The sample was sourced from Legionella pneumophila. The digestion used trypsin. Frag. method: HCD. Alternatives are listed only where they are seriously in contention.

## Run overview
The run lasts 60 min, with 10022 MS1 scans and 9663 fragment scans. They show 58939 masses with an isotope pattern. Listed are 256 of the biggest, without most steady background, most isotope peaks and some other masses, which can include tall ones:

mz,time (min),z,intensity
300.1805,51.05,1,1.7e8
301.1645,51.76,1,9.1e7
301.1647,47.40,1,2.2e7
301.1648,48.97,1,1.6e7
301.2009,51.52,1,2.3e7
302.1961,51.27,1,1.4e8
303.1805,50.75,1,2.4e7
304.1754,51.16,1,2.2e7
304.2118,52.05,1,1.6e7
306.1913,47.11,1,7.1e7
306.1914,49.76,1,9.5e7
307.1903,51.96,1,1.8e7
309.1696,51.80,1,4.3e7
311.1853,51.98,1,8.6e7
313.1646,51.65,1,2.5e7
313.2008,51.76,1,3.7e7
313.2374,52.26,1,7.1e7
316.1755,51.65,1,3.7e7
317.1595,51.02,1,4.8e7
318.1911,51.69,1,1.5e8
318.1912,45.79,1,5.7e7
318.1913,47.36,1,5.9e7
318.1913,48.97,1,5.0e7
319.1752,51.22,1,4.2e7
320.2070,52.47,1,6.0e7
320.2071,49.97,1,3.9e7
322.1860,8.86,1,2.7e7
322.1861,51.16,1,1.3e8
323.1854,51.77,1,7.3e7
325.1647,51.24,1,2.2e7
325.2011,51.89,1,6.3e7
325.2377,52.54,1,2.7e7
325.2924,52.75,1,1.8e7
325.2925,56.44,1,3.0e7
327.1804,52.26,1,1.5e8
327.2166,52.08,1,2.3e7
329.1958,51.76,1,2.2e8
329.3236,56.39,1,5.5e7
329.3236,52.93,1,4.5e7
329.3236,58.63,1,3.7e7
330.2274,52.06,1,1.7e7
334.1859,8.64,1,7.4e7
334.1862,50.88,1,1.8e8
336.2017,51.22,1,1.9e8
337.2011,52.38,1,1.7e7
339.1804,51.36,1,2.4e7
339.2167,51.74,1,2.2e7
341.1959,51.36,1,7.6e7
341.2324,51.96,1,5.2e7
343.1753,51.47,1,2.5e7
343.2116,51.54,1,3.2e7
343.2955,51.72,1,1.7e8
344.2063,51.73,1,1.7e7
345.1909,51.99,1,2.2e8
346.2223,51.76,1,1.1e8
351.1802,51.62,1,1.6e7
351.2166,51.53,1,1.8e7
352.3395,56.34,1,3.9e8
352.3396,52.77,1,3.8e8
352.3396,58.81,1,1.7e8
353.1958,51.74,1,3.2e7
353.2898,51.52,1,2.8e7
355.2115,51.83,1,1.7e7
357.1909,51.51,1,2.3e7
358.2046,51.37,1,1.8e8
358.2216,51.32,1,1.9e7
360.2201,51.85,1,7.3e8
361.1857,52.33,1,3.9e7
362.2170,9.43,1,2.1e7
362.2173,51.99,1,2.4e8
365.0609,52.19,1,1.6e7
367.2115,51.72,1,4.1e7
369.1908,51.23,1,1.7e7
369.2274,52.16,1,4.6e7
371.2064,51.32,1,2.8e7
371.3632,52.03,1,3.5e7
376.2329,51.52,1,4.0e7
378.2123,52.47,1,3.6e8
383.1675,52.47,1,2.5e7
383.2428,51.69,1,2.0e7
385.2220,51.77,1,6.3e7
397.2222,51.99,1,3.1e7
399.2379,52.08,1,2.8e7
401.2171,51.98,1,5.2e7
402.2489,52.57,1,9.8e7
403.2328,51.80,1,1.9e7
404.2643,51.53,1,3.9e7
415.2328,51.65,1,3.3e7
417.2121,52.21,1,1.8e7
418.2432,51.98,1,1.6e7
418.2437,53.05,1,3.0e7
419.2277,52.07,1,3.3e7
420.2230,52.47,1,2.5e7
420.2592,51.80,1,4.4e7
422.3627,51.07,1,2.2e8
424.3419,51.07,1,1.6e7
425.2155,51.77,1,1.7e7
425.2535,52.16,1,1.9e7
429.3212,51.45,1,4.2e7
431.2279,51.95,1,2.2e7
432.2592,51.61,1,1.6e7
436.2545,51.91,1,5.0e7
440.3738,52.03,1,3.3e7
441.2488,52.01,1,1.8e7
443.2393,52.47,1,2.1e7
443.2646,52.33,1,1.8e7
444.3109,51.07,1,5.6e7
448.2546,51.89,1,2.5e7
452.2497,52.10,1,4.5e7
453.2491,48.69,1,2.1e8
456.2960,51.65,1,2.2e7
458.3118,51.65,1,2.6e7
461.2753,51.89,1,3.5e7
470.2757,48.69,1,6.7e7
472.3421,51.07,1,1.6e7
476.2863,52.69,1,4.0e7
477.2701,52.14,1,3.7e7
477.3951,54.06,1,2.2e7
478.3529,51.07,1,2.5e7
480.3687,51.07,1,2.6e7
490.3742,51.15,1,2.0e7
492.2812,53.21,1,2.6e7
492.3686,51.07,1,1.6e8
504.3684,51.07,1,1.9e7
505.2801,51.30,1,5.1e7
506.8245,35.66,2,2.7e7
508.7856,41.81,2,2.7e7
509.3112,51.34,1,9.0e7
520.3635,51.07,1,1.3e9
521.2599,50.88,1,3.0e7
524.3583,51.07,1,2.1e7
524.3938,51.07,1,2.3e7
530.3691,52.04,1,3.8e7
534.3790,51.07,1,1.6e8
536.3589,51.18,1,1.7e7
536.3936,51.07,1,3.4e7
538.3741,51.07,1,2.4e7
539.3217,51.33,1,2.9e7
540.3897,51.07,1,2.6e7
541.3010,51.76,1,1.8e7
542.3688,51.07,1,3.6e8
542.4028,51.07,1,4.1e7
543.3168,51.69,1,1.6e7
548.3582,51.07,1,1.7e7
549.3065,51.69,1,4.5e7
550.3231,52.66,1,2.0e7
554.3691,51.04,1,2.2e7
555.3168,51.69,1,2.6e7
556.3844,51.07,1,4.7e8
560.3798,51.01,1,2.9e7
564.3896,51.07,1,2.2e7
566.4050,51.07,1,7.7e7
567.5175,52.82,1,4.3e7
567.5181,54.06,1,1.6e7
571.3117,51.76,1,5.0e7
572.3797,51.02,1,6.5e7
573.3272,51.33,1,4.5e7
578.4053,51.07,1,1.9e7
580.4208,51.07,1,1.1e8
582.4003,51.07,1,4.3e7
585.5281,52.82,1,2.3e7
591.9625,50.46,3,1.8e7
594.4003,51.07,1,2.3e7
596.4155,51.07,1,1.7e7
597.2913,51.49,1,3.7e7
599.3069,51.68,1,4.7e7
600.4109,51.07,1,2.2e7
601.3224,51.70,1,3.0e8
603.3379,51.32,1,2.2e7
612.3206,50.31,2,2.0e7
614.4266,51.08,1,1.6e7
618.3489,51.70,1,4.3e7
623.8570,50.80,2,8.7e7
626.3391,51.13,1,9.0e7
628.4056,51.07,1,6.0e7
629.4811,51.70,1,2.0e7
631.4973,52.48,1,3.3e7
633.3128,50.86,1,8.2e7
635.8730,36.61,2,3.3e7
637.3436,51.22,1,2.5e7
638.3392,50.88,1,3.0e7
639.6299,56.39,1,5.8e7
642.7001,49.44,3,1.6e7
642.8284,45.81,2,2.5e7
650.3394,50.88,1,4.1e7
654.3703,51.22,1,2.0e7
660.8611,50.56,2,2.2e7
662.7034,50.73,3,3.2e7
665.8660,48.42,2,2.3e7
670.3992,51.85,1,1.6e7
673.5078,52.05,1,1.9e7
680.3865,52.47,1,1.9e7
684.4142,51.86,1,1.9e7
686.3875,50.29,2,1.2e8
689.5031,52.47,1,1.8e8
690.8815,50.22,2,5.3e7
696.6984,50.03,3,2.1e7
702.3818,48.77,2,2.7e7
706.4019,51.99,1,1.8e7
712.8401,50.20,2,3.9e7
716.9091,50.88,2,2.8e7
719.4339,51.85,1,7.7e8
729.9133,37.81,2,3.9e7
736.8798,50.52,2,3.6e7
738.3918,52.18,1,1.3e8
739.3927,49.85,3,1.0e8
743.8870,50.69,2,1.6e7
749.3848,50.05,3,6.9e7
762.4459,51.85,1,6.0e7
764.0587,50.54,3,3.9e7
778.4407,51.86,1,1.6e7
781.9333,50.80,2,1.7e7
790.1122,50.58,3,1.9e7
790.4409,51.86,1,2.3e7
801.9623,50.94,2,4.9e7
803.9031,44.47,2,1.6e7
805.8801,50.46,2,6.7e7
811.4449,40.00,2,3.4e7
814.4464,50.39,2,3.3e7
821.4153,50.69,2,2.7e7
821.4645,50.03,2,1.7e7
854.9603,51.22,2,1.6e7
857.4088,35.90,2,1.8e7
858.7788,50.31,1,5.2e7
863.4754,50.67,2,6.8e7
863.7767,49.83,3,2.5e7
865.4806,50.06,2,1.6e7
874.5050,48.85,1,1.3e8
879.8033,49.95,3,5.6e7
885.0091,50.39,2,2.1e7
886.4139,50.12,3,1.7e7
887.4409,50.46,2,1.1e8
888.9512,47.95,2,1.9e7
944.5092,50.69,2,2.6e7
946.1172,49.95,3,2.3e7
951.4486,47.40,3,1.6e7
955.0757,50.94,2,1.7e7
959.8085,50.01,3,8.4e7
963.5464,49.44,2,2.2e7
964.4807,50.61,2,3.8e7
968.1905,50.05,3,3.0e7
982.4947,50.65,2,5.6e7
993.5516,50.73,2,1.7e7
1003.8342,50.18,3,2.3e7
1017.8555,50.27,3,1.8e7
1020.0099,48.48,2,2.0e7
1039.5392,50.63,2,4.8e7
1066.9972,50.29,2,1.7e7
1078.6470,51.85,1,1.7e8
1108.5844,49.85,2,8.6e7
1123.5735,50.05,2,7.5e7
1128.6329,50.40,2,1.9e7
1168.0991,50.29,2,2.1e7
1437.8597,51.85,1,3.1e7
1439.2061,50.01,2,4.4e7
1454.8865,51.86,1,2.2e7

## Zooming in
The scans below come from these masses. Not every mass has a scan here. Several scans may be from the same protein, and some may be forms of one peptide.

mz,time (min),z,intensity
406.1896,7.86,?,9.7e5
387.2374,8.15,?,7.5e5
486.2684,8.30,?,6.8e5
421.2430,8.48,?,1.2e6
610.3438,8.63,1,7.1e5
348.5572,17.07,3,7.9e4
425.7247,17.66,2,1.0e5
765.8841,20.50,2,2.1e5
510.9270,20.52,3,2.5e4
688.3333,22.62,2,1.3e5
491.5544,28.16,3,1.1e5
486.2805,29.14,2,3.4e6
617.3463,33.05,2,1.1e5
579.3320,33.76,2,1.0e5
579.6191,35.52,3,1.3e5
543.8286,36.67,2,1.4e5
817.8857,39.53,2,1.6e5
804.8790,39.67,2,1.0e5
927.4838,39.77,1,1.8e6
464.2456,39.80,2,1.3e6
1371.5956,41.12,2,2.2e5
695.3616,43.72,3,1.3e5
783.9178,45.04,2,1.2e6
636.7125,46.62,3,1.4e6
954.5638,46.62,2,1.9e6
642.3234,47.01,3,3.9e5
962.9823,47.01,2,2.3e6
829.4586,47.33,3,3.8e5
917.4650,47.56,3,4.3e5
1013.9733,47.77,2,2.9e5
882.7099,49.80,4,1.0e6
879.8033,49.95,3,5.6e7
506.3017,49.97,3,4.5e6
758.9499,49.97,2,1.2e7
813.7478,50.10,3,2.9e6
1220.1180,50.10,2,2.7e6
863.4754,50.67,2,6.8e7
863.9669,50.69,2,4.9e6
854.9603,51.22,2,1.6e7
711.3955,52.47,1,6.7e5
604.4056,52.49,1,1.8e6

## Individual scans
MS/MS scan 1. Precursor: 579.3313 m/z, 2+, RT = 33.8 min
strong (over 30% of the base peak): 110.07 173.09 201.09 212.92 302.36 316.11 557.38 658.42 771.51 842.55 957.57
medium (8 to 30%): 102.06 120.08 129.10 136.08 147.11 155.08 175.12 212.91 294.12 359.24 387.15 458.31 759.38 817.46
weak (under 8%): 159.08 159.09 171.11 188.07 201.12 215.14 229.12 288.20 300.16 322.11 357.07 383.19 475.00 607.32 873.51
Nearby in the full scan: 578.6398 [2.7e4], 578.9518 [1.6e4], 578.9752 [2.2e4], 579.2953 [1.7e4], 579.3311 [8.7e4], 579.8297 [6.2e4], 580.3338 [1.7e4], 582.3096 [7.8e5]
Fragment annotation: 175.12 y(1), 288.20 y(2), 359.24 y(3), 458.31 y(4), 557.38 y(5), 658.42 y(6), 771.51 y(7), 842.55 y(8), 957.57 y(9), 201.09 b(2), 316.11 b(3), 387.15 b(4), 173.09 a(2), 171.11 VA internal, 201.12 TV internal, 215.14 LT internal, 300.16 DAL internal, 102.06 Imm-E
Call: AEDALTVVALR, secure, 99%
From: IcmL protein (icmL, Q6QFU5)

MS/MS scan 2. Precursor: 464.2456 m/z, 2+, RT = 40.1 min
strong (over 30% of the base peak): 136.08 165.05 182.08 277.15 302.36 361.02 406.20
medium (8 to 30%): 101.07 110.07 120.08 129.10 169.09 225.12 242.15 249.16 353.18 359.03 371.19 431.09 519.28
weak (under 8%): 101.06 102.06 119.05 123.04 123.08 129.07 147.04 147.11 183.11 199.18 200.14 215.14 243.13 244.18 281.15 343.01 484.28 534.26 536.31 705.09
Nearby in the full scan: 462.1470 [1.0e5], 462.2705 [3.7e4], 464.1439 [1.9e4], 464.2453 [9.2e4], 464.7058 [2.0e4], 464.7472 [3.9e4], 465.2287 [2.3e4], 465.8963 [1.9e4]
Fragment annotation: 182.08 y(1), 281.15 y(2), 277.15 b(2), 406.20 b(3), 519.28 b(4), 249.16 a(2), 215.14 IE-CO internal, 225.12 IE-H2O internal, 242.15 LQ internal, 243.13 IE internal, 353.18 ELQ-H2O internal, 371.19 ELQ internal, 484.28 IELQ internal, 101.07 Imm-Q, 102.06 Imm-E, 136.08 Imm-Y
Call: YIELQVY, secure, 98%
From: ATP synthase gamma chain (atpG, Q5ZRA0)

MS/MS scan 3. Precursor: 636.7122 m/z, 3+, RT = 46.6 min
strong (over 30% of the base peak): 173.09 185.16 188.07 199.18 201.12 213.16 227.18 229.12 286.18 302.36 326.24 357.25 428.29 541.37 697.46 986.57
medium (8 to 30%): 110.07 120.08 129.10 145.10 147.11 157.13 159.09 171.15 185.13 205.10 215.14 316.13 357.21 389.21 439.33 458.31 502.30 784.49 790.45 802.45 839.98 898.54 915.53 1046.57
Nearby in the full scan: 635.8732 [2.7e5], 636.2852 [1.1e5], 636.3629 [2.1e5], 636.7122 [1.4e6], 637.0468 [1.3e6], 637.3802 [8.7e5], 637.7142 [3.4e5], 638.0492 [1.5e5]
Fragment annotation: 147.11 y(1), 357.25 y(3), 428.29 y(4), 541.37 y(5), 697.46 y(7), 784.49 y(8), 898.54 y(9), 213.16 b(2), 326.24 b(3), 439.33 b(4), 129.10 y(1)-H2O, 185.16 a(2), 157.13 LA-CO internal, 185.13 LA internal, 199.18 II-CO internal, 215.14 LT internal, 227.18 II internal
Call: VIILLTDGANNSGVLAPLK, secure, 99%
From: VWA domain-containing protein (JBK99_14025, A0A4Q5N8Q7)
Probable co-eluting peptide: TAIAIDAIINQK, 2+, precursor 635.87. Ions: 173.09 b(2), 286.18 b(3), 357.21 b(4), 389.21 y(3), 502.30 y(4)

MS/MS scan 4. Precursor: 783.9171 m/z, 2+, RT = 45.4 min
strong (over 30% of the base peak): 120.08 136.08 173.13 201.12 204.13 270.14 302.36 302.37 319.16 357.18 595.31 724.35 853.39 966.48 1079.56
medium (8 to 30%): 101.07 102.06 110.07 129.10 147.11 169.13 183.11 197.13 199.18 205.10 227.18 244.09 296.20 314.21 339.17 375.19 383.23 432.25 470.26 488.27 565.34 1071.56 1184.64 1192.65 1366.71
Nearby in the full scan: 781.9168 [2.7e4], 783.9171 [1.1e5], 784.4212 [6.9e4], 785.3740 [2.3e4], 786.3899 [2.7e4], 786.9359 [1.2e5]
Fragment annotation: 147.11 y(1), 204.13 y(2), 319.16 y(3), 432.25 y(4), 595.31 y(5), 724.35 y(6), 853.39 y(7), 966.48 y(8), 1079.56 y(9), 1192.65 y(10), 1366.71 y(12), 201.12 b(2), 375.19 b(4), 488.27 b(5), 129.10 y(1)-H2O, 183.11 b(2)-H2O, 270.14 b(3)-H2O, 357.18 b(4)-H2O, 470.26 b(5)-H2O, 173.13 a(2), 199.18 LL-CO internal, 227.18 LL internal, 296.20 SLL-H2O internal, 314.21 SLL internal, 102.06 Imm-E, 136.08 Imm-Y
Call: LSSSLLLEEYIDGK, secure, 99%
From: ATP-grasp domain-containing protein (JBJ86_11905, A0AAN5PKL7)

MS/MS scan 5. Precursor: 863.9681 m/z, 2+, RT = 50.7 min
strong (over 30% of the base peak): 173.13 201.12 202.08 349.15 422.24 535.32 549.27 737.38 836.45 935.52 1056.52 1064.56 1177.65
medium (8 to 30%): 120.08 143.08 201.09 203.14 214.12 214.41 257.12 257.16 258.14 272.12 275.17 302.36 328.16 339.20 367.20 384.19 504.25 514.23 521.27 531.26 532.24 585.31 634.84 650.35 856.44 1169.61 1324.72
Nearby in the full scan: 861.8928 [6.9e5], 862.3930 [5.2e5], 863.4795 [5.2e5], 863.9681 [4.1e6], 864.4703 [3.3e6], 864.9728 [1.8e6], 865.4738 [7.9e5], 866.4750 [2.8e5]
Fragment annotation: 203.14 y(2), 201.09 b(2), 272.12 b(3), 856.44 b(8), 1056.52 b(10), 1169.61 b(11), 1324.72 y(14)-H2O, 367.20 b(4)-H2O
Call: Q(deam)AAITQELAEIVGGAAAL, probable, 85%
From: ATP synthase gamma chain (atpG, Q5ZRA0)

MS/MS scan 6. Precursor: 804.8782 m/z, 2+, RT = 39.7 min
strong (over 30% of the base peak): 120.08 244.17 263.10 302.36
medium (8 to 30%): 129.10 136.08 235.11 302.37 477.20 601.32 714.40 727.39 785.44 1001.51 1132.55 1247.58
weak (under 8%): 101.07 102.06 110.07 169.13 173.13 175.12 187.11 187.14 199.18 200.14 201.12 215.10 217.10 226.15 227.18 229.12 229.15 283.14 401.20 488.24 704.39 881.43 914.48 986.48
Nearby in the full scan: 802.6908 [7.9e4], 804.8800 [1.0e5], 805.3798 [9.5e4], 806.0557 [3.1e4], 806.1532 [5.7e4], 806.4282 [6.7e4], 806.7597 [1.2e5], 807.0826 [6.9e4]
Fragment annotation: 244.17 y(2), 488.24 y(4), 601.32 y(5), 714.40 y(6), 785.44 y(7), 914.48 y(8), 1001.51 y(9), 1132.55 y(10), 1247.58 y(11), 263.10 b(2), 477.20 b(4), 129.10 y(1)-H2O, 226.15 y(2)-H2O, 235.11 a(2), 187.11 DV-CO internal, 199.18 LI-CO internal, 215.10 DV internal, 227.18 LI internal, 401.20 SEAL internal, 102.06 Imm-E, 120.08 Imm-F
Call: FDVDMSEALIEDPK, secure, 99%
From: Phosphatidylserine decarboxylase proenzyme (psd, Q5ZRA9)

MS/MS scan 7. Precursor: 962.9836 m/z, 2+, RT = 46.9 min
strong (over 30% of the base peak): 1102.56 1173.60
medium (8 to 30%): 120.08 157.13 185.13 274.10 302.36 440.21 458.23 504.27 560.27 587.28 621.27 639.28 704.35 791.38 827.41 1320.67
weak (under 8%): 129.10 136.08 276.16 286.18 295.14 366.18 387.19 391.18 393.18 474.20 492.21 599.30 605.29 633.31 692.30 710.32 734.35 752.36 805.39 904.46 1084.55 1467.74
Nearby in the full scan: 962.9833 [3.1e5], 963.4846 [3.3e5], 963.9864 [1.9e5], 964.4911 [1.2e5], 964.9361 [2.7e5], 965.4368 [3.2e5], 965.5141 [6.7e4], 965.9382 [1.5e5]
Fragment annotation: 276.16 y(2), 391.18 y(3), 504.27 y(4), 633.31 y(5), 704.35 y(6), 791.38 y(7), 904.46 y(8), 1102.56 y(10), 1173.60 y(11), 1320.67 y(12), 1467.74 y(13), 185.13 b(2), 286.18 b(3), 458.23 b(5), 605.29 b(6), 752.36 b(7), 129.10 y(1)-H2O, 1084.55 y(10)-H2O, 440.21 b(5)-H2O, 587.28 b(6)-H2O, 734.35 b(7)-H2O, 805.39 b(8)-H2O, 157.13 a(2), 274.10 TGD internal, 295.14 FF internal, 366.18 FFA internal, 387.19 LTGD internal, 599.30 PTLSAE internal, 120.08 Imm-F
Call: ALTGDFFAPTLSAELDEK, secure, 99%
From: VWA domain-containing protein (JBK99_14025, A0A4Q5N8Q7)

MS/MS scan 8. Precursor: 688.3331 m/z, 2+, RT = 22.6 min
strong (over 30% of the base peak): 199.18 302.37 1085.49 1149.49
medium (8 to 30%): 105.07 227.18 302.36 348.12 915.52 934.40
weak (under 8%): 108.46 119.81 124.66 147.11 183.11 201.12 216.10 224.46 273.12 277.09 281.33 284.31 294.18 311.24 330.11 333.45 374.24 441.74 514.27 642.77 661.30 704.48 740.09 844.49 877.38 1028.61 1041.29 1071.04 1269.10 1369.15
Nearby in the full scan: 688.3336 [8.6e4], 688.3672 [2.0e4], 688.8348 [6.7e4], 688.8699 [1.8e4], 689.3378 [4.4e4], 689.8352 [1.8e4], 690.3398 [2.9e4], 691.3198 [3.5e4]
Fragment annotation: 147.11 y(1), 294.18 y(2), 514.27 y(4), 661.30 y(5), 877.38 y(7), 934.40 y(8), 1149.49 y(10), 227.18 b(2), 1085.49 y(10)-CH4SO, 199.18 a(2), 183.11 IS-H2O internal, 201.12 IS internal, 216.10 SQ internal, 273.12 SQG internal, 277.09 EM(ox) internal
Call: IISQGSEM(ox)GYFK, secure, 99%
From: Phosphatidylserine decarboxylase proenzyme (psd, Q5ZRA9)

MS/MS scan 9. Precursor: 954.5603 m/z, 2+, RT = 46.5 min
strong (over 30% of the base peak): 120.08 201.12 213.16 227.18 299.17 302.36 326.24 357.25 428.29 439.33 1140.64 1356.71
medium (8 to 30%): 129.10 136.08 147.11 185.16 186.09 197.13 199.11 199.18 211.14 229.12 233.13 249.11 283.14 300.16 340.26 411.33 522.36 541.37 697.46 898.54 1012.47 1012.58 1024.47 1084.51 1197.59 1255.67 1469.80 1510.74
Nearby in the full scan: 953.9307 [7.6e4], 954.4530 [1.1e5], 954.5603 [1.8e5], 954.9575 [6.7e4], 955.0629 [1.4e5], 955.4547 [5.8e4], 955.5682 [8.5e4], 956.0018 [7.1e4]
The same neutral mass as scan 3, in a different charge state and at about the same time. The peaks in common include that scan's b(3), b(4), y(1), y(3), y(4), y(5), y(7) and y(9).
Fragment annotation: 147.11 y(1), 357.25 y(3), 428.29 y(4), 541.37 y(5), 697.46 y(7), 898.54 y(9), 1012.58 y(10), 1140.64 y(12), 1255.67 y(13), 1356.71 y(14), 1469.80 y(15), 213.16 b(2), 326.24 b(3), 439.33 b(4), 129.10 y(1)-H2O, 185.16 a(2), 411.33 a(4), 186.09 AN internal, 199.18 II-CO internal, 211.14 PL internal, 227.18 II internal, 340.26 IIL internal
Call: VIILLTDGANNSGVLAPLK, secure, 99%
From: VWA domain-containing protein (JBK99_14025, A0A4Q5N8Q7)

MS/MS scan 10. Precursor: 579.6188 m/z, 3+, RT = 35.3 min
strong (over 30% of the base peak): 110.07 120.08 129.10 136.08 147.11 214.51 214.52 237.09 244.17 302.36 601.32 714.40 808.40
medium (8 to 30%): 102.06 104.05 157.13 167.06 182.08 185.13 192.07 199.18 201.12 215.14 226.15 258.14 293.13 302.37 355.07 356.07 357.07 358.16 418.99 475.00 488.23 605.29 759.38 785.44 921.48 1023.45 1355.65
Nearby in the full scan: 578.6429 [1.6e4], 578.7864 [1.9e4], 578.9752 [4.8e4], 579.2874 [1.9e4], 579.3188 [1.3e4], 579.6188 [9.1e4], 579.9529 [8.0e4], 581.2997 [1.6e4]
Against scan 6, this peptide measures about 128.09 Da heavier. Shared peaks include scan 6's y(2), y(4), y(5), y(6) and y(7). Shifted by that mass: scan 6's b(4) to 605.29 (b(5) here).
Fragment annotation: 147.11 y(1), 244.17 y(2), 488.23 y(4), 601.32 y(5), 714.40 y(6), 785.44 y(7), 605.29 b(5), 1023.45 b(9), 129.10 y(1)-H2O, 226.15 y(2)-H2O, 358.16 IED internal, 102.06 Imm-E, 104.05 Imm-M, 120.08 Imm-F
Call: KFDVDMSEALIEDPK, secure, 99%
From: Phosphatidylserine decarboxylase proenzyme (psd, Q5ZRA9)

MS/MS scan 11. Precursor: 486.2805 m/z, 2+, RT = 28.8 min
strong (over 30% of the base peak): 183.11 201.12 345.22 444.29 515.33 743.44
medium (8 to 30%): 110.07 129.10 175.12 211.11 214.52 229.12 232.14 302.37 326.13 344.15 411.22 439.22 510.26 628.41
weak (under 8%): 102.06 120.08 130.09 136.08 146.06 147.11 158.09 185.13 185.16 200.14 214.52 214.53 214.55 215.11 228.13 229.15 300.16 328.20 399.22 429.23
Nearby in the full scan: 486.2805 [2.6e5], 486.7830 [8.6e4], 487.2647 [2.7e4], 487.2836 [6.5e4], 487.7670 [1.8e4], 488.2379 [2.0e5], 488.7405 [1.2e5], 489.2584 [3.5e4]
Fragment annotation: 175.12 y(1), 232.14 y(2), 345.22 y(3), 444.29 y(4), 515.33 y(5), 628.41 y(6), 743.44 y(7), 229.12 b(2), 344.15 b(3), 158.09 y(1)-NH3, 215.11 y(2)-NH3, 328.20 y(3)-NH3, 211.11 b(2)-H2O, 326.13 b(3)-H2O, 439.22 b(4)-H2O, 510.26 b(5)-H2O, 102.06 a(1), 201.12 a(2), 185.13 IA internal, 300.16 DIA internal, 399.22 VDIA internal
Call: EVDIAVIGR, secure, 99%
From: ATP synthase gamma chain (atpG, Q5ZRA0)

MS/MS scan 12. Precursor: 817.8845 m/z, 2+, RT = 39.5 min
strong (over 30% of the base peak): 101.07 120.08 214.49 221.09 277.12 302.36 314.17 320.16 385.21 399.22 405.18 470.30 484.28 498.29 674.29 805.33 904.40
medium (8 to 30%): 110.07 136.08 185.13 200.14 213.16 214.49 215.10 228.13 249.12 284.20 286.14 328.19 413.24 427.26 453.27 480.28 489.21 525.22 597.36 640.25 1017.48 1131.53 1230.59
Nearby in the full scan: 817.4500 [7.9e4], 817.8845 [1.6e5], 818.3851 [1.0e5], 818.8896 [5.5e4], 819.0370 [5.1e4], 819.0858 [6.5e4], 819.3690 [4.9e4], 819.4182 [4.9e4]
Fragment annotation: 489.21 y(4), 674.29 y(6), 805.33 y(7), 904.40 y(8), 1017.48 y(9), 1131.53 y(10), 1230.59 y(11), 277.12 b(2), 405.18 b(3), 249.12 a(2), 101.07 Imm-Q, 110.07 Imm-H, 120.08 Imm-F
Call: FEQVNLVMGQHADF, secure, 99%
From: Major outer membrane protein (JBJ86_03440, A0AAN5SZX1)

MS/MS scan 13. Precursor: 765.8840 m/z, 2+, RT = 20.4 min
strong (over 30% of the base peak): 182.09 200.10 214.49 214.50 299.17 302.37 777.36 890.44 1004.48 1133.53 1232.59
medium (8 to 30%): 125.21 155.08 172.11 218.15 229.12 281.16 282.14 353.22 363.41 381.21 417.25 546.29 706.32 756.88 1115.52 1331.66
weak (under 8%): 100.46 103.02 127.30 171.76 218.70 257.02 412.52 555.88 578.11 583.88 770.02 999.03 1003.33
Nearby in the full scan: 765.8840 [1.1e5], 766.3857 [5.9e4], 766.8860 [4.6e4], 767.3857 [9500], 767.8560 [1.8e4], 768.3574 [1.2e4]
Fragment annotation: 218.15 y(2), 417.25 y(4), 546.29 y(5), 706.32 y(6), 777.36 y(7), 890.44 y(8), 1004.48 y(9), 1133.53 y(10), 1232.59 y(11), 1331.66 y(12), 200.10 b(2), 299.17 b(3), 1115.52 y(10)-H2O, 182.09 b(2)-H2O, 281.16 b(3)-H2O, 282.14 b(3)-NH3, 381.21 b(4)-NH3, 172.11 a(2), 756.88 p-H2O++, 229.12 VE internal
Call: QAVVENIAC(cam)EQAAK, secure, 99%
From: ATP synthase gamma chain (atpG, Q5ZRA0)

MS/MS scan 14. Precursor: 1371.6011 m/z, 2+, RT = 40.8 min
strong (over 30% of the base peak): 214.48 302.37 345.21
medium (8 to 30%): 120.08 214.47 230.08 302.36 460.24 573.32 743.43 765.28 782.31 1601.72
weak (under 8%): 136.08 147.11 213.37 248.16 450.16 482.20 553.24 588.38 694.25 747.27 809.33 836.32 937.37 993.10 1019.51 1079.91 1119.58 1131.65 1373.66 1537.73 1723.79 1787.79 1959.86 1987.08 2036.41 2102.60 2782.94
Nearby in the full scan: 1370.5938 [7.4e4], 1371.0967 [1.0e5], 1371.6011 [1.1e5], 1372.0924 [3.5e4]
Fragment annotation: none
Call: unidentified

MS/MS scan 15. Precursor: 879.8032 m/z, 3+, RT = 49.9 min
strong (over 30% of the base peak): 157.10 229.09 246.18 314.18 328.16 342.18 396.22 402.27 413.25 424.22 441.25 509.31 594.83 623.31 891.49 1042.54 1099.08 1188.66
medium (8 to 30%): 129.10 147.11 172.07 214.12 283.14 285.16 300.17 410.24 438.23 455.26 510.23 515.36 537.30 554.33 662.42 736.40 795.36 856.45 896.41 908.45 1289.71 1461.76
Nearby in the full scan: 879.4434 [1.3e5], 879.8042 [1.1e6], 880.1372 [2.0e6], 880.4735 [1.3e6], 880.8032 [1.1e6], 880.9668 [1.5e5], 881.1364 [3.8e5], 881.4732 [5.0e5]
Fragment annotation: 147.11 y(1), 246.18 y(2), 402.27 y(4), 515.36 y(5), 662.42 y(6), 891.49 y(8), 1188.66 y(11), 594.83 y(11)++, 1289.71 y(12), 1461.76 y(14), 856.45 y(16)++, 1042.54 y(20)++, 1099.08 y(21)++, 157.10 b(2), 214.12 b(3), 328.16 b(4), 441.25 b(5), 554.33 b(6), 424.22 b(5)-NH3, 537.30 b(6)-NH3, 129.10 a(2), 300.17 a(4), 413.25 a(5), 172.07 GN internal, 229.09 GGN internal, 285.16 GNI internal, 342.18 GGNI internal
Call: VGGNILGSIDHLGDTPSINDFIGVVK, secure, 99%
From: ATP synthase gamma chain (atpG, Q5ZRA0)

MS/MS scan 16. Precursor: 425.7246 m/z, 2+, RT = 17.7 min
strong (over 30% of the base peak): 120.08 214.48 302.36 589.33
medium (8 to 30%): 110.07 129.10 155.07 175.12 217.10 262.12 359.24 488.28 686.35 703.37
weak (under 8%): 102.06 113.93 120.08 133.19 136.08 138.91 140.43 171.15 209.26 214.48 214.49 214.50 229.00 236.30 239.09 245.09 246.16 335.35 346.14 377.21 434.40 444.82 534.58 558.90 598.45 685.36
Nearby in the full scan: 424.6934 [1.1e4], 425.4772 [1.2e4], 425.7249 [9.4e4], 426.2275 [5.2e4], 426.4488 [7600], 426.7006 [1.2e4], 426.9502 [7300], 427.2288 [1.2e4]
Fragment annotation: 175.12 y(1), 246.16 y(2), 359.24 y(3), 488.28 y(4), 346.14 b(3)-NH3, 102.06 Imm-E, 136.08 Imm-Y
Call: QYAELAR, favoured, 75%
From: Uncharacterized protein (C3928_09750, A0A2S6EY66), if the peptide is right

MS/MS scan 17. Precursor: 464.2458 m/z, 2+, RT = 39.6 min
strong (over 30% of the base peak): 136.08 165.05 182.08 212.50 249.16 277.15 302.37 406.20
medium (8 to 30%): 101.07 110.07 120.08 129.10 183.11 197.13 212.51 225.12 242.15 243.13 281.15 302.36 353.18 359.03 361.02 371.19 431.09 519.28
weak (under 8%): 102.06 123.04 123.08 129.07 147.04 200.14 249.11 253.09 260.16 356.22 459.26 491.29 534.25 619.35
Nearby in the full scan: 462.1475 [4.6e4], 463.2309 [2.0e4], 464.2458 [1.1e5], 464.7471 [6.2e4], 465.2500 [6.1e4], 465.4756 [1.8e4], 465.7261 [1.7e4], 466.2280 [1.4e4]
The same precursor as scan 2. Shared peaks include that scan's b(2), b(3), b(4), y(1) and y(2).
Fragment annotation: 182.08 y(1), 281.15 y(2), 277.15 b(2), 406.20 b(3), 519.28 b(4), 249.16 a(2), 491.29 a(4), 225.12 IE-H2O internal, 242.15 LQ internal, 243.13 IE internal, 353.18 ELQ-H2O internal, 356.22 IEL internal, 371.19 ELQ internal, 101.07 Imm-Q, 102.06 Imm-E, 136.08 Imm-Y
Call: YIELQVY, probable, 95%
From: ATP synthase gamma chain (atpG, Q5ZRA0)

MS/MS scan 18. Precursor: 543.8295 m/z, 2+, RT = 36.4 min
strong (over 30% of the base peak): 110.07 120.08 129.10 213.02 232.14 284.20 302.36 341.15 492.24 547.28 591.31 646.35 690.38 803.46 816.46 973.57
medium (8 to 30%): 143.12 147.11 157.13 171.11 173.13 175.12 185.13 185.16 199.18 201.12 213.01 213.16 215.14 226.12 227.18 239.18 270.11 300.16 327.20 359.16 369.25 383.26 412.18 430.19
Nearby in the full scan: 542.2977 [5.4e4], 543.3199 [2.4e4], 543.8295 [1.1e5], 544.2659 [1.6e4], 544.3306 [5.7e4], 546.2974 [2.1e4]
Fragment annotation: 175.12 y(1), 492.24 y(4), 591.31 y(5), 690.38 y(6), 803.46 y(7), 973.57 y(9), 171.11 b(2), 284.20 b(3), 143.12 a(2), 383.26 GIIV internal
Call: IGIIVVTTDR, secure, 99%
From: ATP synthase gamma chain (atpG, Q5ZRA0)
Probable co-eluting peptide: GVLGIVSIDGR, 2+, precursor 543.32. Ions: 232.14 y(2), 327.20 b(4), 547.28 y(5), 646.35 y(6), 816.46 y(8)

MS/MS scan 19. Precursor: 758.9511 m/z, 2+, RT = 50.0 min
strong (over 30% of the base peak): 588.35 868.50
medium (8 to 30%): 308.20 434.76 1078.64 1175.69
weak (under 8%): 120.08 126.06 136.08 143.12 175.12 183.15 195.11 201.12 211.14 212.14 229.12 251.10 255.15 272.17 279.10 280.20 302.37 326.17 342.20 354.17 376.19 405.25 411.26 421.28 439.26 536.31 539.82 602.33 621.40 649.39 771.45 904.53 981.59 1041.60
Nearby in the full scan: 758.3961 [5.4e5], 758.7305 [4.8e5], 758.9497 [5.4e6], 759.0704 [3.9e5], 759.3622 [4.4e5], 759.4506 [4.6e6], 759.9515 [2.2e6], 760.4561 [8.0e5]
Fragment annotation: 175.12 y(1), 272.17 y(2), 771.45 y(7), 868.50 y(8), 434.76 y(8)++, 981.59 y(9), 1078.64 y(10), 539.82 y(10)++, 1175.69 y(11), 588.35 y(11)++, 229.12 b(2), 342.20 b(3), 439.26 b(4), 536.31 b(5), 649.39 b(6), 255.15 y(2)-NH3, 201.12 a(2), 411.26 a(4), 621.40 a(6), 183.15 IP-CO internal, 195.11 PP internal, 211.14 IP internal, 308.20 IPP internal, 326.17 DIP internal, 405.25 PPLP internal, 421.28 IPPL internal, 120.08 Imm-F
Call: IDIPPLPPALAFPR, secure, 99%
From: a variant or close relative of Major outer membrane protein (JBJ86_03440, A0AAN5SZX1)

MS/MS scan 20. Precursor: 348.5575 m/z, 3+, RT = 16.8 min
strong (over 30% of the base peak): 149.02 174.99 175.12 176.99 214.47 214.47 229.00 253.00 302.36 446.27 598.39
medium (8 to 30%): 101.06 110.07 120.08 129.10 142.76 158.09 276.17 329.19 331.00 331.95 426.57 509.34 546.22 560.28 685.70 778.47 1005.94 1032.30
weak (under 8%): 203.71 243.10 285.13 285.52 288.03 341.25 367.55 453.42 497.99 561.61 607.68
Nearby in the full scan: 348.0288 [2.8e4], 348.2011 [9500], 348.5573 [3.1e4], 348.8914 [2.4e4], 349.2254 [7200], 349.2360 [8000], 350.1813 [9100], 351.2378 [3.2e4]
Fragment annotation: 175.12 y(1), 276.17 y(2), 446.27 y(4), 341.25 b(3), 598.39 b(6), 158.09 y(1)-NH3, 329.19 y(3)-H2O, 509.34 b(5)-H2O
Call: KLVVSAVATR, probable, 90%
From: IcmL protein (icmL, Q6QFU5)

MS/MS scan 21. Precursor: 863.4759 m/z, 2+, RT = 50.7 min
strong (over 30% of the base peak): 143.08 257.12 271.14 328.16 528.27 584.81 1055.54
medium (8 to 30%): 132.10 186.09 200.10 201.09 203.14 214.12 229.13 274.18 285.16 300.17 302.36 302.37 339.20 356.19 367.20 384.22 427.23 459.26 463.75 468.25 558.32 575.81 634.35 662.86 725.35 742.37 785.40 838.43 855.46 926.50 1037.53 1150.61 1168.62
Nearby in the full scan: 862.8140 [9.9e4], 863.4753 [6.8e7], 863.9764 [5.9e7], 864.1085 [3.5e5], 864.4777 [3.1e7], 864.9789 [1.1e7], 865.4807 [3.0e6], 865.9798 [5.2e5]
Compared with scan 5, this peptide measures about 0.98 Da lighter. Shared peaks include that scan's y(2). Moved by the same mass: that scan's b(2) to 200.10, b(3) to 271.14, b(8) to 855.46, b(10) to 1055.54, b(11) to 1168.62.
Fragment annotation: 132.10 y(1), 203.14 y(2), 274.18 y(3), 459.26 y(6), 558.32 y(7), 200.10 b(2), 271.14 b(3), 384.22 b(4), 742.37 b(7), 855.46 b(8), 926.50 b(9), 1055.54 b(10), 1168.62 b(11), 367.20 b(4)-NH3, 468.25 b(5)-NH3, 725.35 b(7)-NH3, 838.43 b(8)-NH3, 1037.53 b(10)-H2O, 1150.61 b(11)-H2O, 143.08 AA internal, 186.09 GGA internal, 201.09 AE internal, 214.12 VGG internal, 257.12 GGAA internal, 285.16 VGGA internal
Call: QAAITQELAEIVGGAAAL, secure, 99%
From: ATP synthase gamma chain (atpG, Q5ZRA0)

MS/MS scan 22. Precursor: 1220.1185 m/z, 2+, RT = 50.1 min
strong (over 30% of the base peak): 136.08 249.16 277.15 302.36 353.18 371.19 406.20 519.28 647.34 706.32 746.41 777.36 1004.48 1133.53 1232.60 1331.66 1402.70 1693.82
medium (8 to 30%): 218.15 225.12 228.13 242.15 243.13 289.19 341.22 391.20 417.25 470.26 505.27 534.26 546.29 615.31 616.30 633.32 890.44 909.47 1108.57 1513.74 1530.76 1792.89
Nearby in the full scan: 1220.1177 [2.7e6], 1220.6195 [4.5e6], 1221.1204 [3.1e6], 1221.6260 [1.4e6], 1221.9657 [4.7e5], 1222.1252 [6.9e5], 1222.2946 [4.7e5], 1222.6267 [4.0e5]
Relative to scan 13, this peptide measures about 908.47 Da heavier. Shared peaks include that scan's y(5), y(6), y(7), y(8), y(9), y(10), y(11) and y(12). Shifted by that mass: scan 13's b(2) to 1108.57 (b(9) here).
Fragment annotation: 218.15 y(2), 289.19 y(3), 417.25 y(4), 546.29 y(5), 706.32 y(6), 777.36 y(7), 890.44 y(8), 1004.48 y(9), 1133.53 y(10), 1232.60 y(11), 1331.66 y(12), 1402.70 y(13), 1530.76 y(14), 1693.82 y(15), 1792.89 y(16), 277.15 b(2), 406.20 b(3), 519.28 b(4), 647.34 b(5), 746.41 b(6), 909.47 b(7), 1108.57 b(9), 1513.74 y(14)-NH3, 249.16 a(2), 225.12 IE-H2O internal, 228.13 QV internal, 242.15 LQ internal, 243.13 IE internal, 341.22 LQV internal, 353.18 ELQ-H2O internal, 371.19 ELQ internal, 391.20 QVY internal, 470.26 ELQV internal, 136.08 Imm-Y
Call: YIELQVYQAVVENIAC(cam)EQAAK, secure, 99%
From: ATP synthase gamma chain (atpG, Q5ZRA0)

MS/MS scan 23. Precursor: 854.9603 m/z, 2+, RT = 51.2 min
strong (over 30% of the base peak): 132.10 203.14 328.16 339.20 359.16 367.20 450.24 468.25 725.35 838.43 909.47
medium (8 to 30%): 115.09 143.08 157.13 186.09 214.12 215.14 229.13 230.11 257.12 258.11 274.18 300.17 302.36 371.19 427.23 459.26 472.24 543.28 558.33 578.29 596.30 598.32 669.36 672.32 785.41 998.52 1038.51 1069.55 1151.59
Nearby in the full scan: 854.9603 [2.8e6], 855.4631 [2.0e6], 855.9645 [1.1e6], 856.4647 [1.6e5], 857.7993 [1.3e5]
Against scan 21, the neutral mass is about 17.03 Da lighter. Shared peaks include that scan's y(1), y(2), y(3), y(6) and y(7). Moved by the same mass: scan 21's b(4) to 367.20, b(7) to 725.35, b(8) to 838.43, b(9) to 909.47, b(10) to 1038.51.
Fragment annotation: 132.10 y(1), 203.14 y(2), 274.18 y(3), 459.26 y(6), 558.33 y(7), 367.20 b(4), 468.25 b(5), 596.30 b(6), 725.35 b(7), 838.43 b(8), 909.47 b(9), 1038.51 b(10), 1151.59 b(11), 450.24 b(5)-H2O, 578.29 b(6)-H2O, 339.20 a(4), 115.09 AA-CO internal, 143.08 AA internal, 186.09 GGA internal, 214.12 VGG internal, 215.14 IT internal, 230.11 TQ internal, 257.12 GGAA internal, 258.11 QE internal, 359.16 TQE internal, 371.19 QEL internal, 472.24 ITQE internal
Call: (pyro)-QAAITQELAEIVGGAAAL, secure, 99%
From: ATP synthase gamma chain (atpG, Q5ZRA0)

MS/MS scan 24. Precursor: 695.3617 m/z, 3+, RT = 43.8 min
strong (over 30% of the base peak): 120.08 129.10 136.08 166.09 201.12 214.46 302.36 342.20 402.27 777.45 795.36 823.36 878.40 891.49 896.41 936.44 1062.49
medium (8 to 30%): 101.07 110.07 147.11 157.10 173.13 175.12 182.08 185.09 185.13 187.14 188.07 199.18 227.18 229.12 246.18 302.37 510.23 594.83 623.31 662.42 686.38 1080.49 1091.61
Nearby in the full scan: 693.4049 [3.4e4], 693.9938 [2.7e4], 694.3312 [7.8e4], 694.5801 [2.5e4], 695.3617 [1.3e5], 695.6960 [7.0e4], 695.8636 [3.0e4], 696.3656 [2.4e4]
Compared with scan 15, this peptide measures about 553.32 Da lighter. The peaks in common include that scan's y(1), y(2), y(4), y(6), y(8) and y(11)++.
Fragment annotation: 147.11 y(1), 246.18 y(2), 173.13 y(3)++, 402.27 y(4), 662.42 y(6), 777.45 y(7), 891.49 y(8), 1091.61 y(10), 594.83 y(11)++, 510.23 b(5), 623.31 b(6), 795.36 b(8), 896.41 b(9), 1080.49 b(11), 129.10 y(1)-H2O, 878.40 b(9)-H2O, 1062.49 b(11)-H2O, 157.10 GV internal, 185.09 PS internal, 201.12 SI internal, 229.12 ID internal, 110.07 Imm-H, 120.08 Imm-F
Call: GSIDHLGDTPSINDFIGVVK, secure, 99%
From: ATP synthase gamma chain (atpG, Q5ZRA0)

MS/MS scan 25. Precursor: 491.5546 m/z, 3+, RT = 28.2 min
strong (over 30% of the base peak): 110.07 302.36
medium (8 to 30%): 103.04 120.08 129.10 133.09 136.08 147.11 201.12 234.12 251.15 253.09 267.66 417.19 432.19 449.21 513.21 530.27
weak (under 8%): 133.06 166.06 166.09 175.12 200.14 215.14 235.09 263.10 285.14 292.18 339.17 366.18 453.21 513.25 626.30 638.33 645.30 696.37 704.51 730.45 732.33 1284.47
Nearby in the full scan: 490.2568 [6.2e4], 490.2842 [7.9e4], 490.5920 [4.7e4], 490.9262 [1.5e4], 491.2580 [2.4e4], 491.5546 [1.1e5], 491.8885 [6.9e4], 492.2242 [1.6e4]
Fragment annotation: 133.06 y(1), 417.19 y(3), 530.27 y(4), 645.30 y(5), 732.33 y(6), 513.21 b(4), 626.30 b(5), 263.10 y(2)-NH3, 513.25 y(4)-NH3, 449.21 b(4)-CH4SO, 366.18 LHD internal, 453.21 SDIH internal, 110.07 Imm-H, 120.08 Imm-F
Call: M(ox)LHDIDSDIHFN, secure, 99%
From: ATP-grasp domain-containing protein (JBJ86_11905, A0AAN5PKL7)

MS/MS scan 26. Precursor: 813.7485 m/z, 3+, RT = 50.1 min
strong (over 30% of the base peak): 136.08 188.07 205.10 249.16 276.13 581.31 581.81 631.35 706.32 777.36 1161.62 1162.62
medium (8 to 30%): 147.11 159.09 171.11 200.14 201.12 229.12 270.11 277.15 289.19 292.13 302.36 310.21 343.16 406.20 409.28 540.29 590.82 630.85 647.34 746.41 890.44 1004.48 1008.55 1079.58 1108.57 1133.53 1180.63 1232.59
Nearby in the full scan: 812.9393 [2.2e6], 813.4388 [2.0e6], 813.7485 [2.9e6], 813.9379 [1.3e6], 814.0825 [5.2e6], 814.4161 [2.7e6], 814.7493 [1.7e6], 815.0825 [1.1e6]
Same neutral mass as scan 22, at another charge and at about the same time. The peaks in common include scan 22's b(9), y(3), y(6), y(7), y(8), y(9), y(10) and y(11).
Fragment annotation: 147.11 y(1), 289.19 y(3), 706.32 y(6), 777.36 y(7), 890.44 y(8), 1004.48 y(9), 1133.53 y(10), 1232.59 y(11), 277.15 b(2), 406.20 b(3), 647.34 b(5), 746.41 b(6), 1108.57 b(9), 200.14 y(2)-H2O, 201.12 y(2)-NH3, 249.16 a(2), 343.16 VEN internal, 136.08 Imm-Y
Call: YIELQVYQAVVENIAC(cam)EQAAK, secure, 99%
From: ATP synthase gamma chain (atpG, Q5ZRA0)

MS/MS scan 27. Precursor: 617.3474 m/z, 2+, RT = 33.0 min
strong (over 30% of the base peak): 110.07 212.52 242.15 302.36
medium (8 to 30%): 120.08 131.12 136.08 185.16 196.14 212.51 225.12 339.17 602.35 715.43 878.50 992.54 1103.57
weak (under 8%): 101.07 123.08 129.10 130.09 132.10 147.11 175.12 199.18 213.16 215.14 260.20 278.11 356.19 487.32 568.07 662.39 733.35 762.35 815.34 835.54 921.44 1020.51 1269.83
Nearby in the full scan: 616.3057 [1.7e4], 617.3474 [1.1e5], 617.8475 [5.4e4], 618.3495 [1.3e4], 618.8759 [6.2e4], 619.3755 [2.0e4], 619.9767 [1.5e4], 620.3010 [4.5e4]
Fragment annotation: 147.11 y(1), 260.20 y(2), 487.32 y(4), 602.35 y(5), 715.43 y(6), 878.50 y(7), 992.54 y(8), 242.15 b(2), 356.19 b(3), 129.10 y(1)-H2O, 130.09 y(1)-NH3, 1103.57 y(9)-NH3, 225.12 b(2)-NH3, 339.17 b(3)-NH3, 101.07 Imm-Q, 136.08 Imm-Y
Call: IQNYIDQVIK, secure, 99%
From: ATP-grasp domain-containing protein (JBJ86_11905, A0AAN5PKL7)

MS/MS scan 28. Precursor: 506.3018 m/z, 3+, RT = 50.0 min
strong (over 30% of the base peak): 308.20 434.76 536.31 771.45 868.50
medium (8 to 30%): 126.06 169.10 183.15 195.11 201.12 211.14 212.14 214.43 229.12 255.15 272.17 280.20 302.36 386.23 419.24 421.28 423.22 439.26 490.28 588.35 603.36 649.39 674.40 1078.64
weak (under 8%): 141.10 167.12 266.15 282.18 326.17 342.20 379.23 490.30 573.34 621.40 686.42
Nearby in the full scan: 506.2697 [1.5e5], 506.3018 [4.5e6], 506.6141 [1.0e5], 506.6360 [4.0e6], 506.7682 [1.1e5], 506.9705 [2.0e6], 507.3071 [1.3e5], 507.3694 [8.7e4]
Same neutral mass as scan 19, at another charge and at about the same time. Shared peaks include scan 19's b(5), b(6), y(2), y(7), y(8), y(8)++, y(10) and y(11)++.
Fragment annotation: 272.17 y(2), 419.24 y(3), 490.28 y(4), 603.36 y(5), 674.40 y(6), 771.45 y(7), 386.23 y(7)++, 868.50 y(8), 434.76 y(8)++, 1078.64 y(10), 588.35 y(11)++, 229.12 b(2), 342.20 b(3), 439.26 b(4), 536.31 b(5), 649.39 b(6), 255.15 y(2)-NH3, 201.12 a(2), 621.40 a(6), 141.10 PA-CO internal, 167.12 PP-CO internal, 169.10 PA internal, 183.15 IP-CO internal, 195.11 PP internal, 211.14 IP internal, 266.15 PPA internal, 282.18 PAL internal, 308.20 IPP internal, 326.17 DIP internal, 379.23 LPPA internal, 421.28 IPPL internal, 423.22 DIPP internal, 573.34 PPLPPA internal
Call: IDIPPLPPALAFPR, secure, 99%
From: a variant or close relative of Major outer membrane protein (JBJ86_03440, A0AAN5SZX1)

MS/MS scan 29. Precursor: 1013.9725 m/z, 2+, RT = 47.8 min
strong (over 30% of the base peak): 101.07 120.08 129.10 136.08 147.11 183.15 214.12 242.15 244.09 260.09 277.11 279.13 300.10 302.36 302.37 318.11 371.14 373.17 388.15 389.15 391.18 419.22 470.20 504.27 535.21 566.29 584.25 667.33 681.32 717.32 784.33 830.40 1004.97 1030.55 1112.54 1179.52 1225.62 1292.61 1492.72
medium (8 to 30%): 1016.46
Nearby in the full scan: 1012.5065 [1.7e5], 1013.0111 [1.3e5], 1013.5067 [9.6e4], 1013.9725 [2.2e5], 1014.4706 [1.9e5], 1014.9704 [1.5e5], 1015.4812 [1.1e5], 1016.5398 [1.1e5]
Fragment annotation: 147.11 y(1), 391.18 y(3), 504.27 y(4), 667.33 y(5), 830.40 y(6), 1016.46 y(8), 1179.52 y(9), 1292.61 y(10), 1492.72 y(12), 260.09 b(3), 388.15 b(4), 535.21 b(5), 129.10 y(1)-H2O, 373.17 y(3)-H2O, 717.32 b(7)-H2O, 244.09 DQ internal, 101.07 Imm-Q, 120.08 Imm-F, 136.08 Imm-Y
Call: SGDQFSIIYDAYYIEDK, secure, 99%
From: Peptidase, M23/M37 family (NCTC12000_00705, A0A378K3E8)

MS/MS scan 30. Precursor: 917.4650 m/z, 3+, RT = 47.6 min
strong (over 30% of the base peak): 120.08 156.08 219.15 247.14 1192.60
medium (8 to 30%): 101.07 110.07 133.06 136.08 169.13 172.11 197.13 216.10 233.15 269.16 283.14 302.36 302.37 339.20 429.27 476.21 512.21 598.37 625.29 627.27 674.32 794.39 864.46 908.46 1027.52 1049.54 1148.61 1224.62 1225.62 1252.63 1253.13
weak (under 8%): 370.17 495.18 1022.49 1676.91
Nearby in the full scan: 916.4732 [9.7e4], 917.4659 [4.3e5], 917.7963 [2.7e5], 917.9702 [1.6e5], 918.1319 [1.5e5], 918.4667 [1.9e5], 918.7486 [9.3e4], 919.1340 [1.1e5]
Fragment annotation: 156.08 y(1), 269.16 y(2), 864.46 y(7), 1049.54 y(9), 1148.61 y(10), 1252.63 y(22)++, 247.14 b(2), 908.46 b(16)++, 219.15 a(2), 216.10 QS internal, 283.14 NAP internal, 101.07 Imm-Q, 110.07 Imm-H, 120.08 Imm-F, 1253.13 y(22)++ isotope
Call: FVSDQSEFIEIGHIVNAPIEQQLH, probable, 90%
From: ATP-grasp domain-containing protein (JBJ86_11905, A0AAN5PKL7)

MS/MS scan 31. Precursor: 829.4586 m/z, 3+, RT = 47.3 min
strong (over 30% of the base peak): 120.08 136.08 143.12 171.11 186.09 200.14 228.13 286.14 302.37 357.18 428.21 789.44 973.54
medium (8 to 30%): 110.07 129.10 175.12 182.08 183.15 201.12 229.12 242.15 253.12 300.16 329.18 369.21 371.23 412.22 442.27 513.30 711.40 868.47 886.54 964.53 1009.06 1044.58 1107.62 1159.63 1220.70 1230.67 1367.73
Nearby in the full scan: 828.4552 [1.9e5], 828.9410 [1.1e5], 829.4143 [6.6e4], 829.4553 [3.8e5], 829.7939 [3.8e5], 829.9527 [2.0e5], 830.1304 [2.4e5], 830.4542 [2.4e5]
Fragment annotation: 175.12 y(1), 886.54 y(8), 1159.63 y(11), 1230.67 y(12), 1367.73 y(13), 789.44 y(15)++, 868.47 y(17)++, 973.54 y(19)++, 1009.06 y(20)++, 1044.58 y(21)++, 171.11 b(2), 286.14 b(3), 964.53 y(19)-H2O++, 143.12 a(2), 300.16 DLA internal, 369.21 PIGT internal, 371.23 GVIT internal, 110.07 Imm-H
Call: GIDLAAPIGTPIHATGDGVITIIDR, secure, 99%
From: Peptidase, M23/M37 family (NCTC12000_00705, A0A378K3E8)

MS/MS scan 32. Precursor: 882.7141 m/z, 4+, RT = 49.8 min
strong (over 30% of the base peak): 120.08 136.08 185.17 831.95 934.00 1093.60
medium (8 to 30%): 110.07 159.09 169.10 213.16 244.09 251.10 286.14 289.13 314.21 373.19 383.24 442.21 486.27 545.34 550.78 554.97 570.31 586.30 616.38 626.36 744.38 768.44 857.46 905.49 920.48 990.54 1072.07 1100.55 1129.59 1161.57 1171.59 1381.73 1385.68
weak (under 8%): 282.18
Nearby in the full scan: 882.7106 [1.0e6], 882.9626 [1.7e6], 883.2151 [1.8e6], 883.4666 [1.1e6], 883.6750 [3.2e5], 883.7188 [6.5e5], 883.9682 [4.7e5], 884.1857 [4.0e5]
Fragment annotation: 383.24 y(3), 626.36 y(6), 768.44 y(8), 1093.60 y(11), 1381.73 y(13), 831.95 y(16)++, 554.97 y(16)+++, 905.49 y(17)++, 934.00 y(18)++, 990.54 y(19)++, 1072.07 y(20)++, 1129.59 y(21)++, 213.16 b(2), 314.21 b(3), 744.38 b(7), 857.46 b(8), 1100.55 b(10), 1171.59 b(11), 1385.68 b(13), 185.17 a(2), 169.10 PA internal, 244.09 NE internal, 282.18 PAI internal, 286.14 AVD internal, 289.13 C(cam)K internal, 373.19 GFPA internal, 442.21 PAIC(cam) internal, 570.31 PAIC(cam)K internal, 110.07 Imm-H, 120.08 Imm-F, 136.08 Imm-Y
Call: LVTSLDDINEAVDYIGFPAIC(cam)KPIDAAGSVHVK, probable, 90%
From: ATP-grasp domain-containing protein (JBJ86_11905, A0AAN5PKL7)

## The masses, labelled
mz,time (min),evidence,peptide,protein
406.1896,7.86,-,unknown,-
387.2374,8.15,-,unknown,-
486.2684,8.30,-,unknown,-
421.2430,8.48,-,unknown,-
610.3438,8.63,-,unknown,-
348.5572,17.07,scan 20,KLVVSAVATR,icmL
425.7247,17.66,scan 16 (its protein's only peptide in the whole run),QYAELAR (uncertain),"Uncharacterized protein (A0A2S6EY66), if the peptide is right (rests on one peptide)"
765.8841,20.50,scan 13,QAVVENIAC(cam)EQAAK,atpG
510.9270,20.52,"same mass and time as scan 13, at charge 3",QAVVENIAC(cam)EQAAK,atpG
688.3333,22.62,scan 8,IISQGSEM(ox)GYFK,psd
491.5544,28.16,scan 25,M(ox)LHDIDSDIHFN,ATP-grasp domain-containing protein (A0AAN5PKL7)
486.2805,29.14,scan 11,EVDIAVIGR,atpG
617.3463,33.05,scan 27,IQNYIDQVIK,ATP-grasp domain-containing protein (A0AAN5PKL7)
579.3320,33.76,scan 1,AEDALTVVALR,icmL
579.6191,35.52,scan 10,KFDVDMSEALIEDPK,psd
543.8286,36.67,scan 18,IGIIVVTTDR,atpG
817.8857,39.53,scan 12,FEQVNLVMGQHADF,Major outer membrane protein (A0AAN5SZX1)
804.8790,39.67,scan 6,FDVDMSEALIEDPK,psd
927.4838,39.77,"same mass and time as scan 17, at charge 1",YIELQVY,atpG
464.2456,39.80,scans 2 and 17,YIELQVY,atpG
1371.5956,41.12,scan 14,unknown,-
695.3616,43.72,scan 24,GSIDHLGDTPSINDFIGVVK,atpG
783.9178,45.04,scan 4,LSSSLLLEEYIDGK,ATP-grasp domain-containing protein (A0AAN5PKL7)
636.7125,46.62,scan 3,VIILLTDGANNSGVLAPLK,VWA domain-containing protein (A0A4Q5N8Q7)
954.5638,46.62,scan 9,VIILLTDGANNSGVLAPLK,VWA domain-containing protein (A0A4Q5N8Q7)
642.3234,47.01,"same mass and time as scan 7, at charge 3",ALTGDFFAPTLSAELDEK,VWA domain-containing protein (A0A4Q5N8Q7)
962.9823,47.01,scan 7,ALTGDFFAPTLSAELDEK,VWA domain-containing protein (A0A4Q5N8Q7)
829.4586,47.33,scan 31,GIDLAAPIGTPIHATGDGVITIIDR,"Peptidase, M23/M37 family (A0A378K3E8)"
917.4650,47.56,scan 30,FVSDQSEFIEIGHIVNAPIEQQLH,ATP-grasp domain-containing protein (A0AAN5PKL7)
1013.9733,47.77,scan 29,SGDQFSIIYDAYYIEDK,"Peptidase, M23/M37 family (A0A378K3E8)"
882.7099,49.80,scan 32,LVTSLDDINEAVDYIGFPAIC(cam)KPIDAAGSVHVK,ATP-grasp domain-containing protein (A0AAN5PKL7)
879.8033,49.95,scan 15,VGGNILGSIDHLGDTPSINDFIGVVK,atpG
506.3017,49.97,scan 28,IDIPPLPPALAFPR,a variant or close relative of Major outer membrane protein (A0AAN5SZX1)
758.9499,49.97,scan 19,IDIPPLPPALAFPR,a variant or close relative of Major outer membrane protein (A0AAN5SZX1)
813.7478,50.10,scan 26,YIELQVYQAVVENIAC(cam)EQAAK,atpG
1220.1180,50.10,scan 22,YIELQVYQAVVENIAC(cam)EQAAK,atpG
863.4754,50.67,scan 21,QAAITQELAEIVGGAAAL,atpG
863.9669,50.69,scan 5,Q(deam)AAITQELAEIVGGAAAL,atpG
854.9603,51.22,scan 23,(pyro)-QAAITQELAEIVGGAAAL,atpG
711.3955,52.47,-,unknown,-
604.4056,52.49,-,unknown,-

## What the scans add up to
- Scans 1 and 20: 2 peptides of IcmL protein (icmL, Q6QFU5). These scans cover residues 2-12 and 133-142 of its 212 residues.
- Scans 2, 5, 11, 13, 15, 17, 18, 21, 22, 23, 24 and 26: 8 peptides of ATP synthase gamma chain (atpG, Q5ZRA0). These scans cover residues 76-85, 112-120, 129-154, 224-244 and 271-288 of its 288 residues.
- Scans 3, 7 and 9: 2 peptides of VWA domain-containing protein (JBK99_14025, A0A4Q5N8Q7). These scans cover residues 204-222 and 247-264 of its 352 residues.
- Scans 4, 25, 27, 30 and 32: 5 peptides of ATP-grasp domain-containing protein (JBJ86_11905, A0AAN5PKL7). These scans cover residues 200-232, 259-272, 294-317, 320-329 and 465-476 of its 476 residues.
- Scans 6, 8 and 10: 3 peptides of Phosphatidylserine decarboxylase proenzyme (psd, Q5ZRA9). These scans cover residues 45-59 and 235-246 of its 283 residues.
- Scans 12, 19 and 28: 2 peptides of Major outer membrane protein (JBJ86_03440, A0AAN5SZX1) or of its close relatives.
- Scans 29 and 31: 2 peptides of Peptidase, M23/M37 family (NCTC12000_00705, A0A378K3E8). These scans cover residues 243-259 and 335-359 of its 477 residues.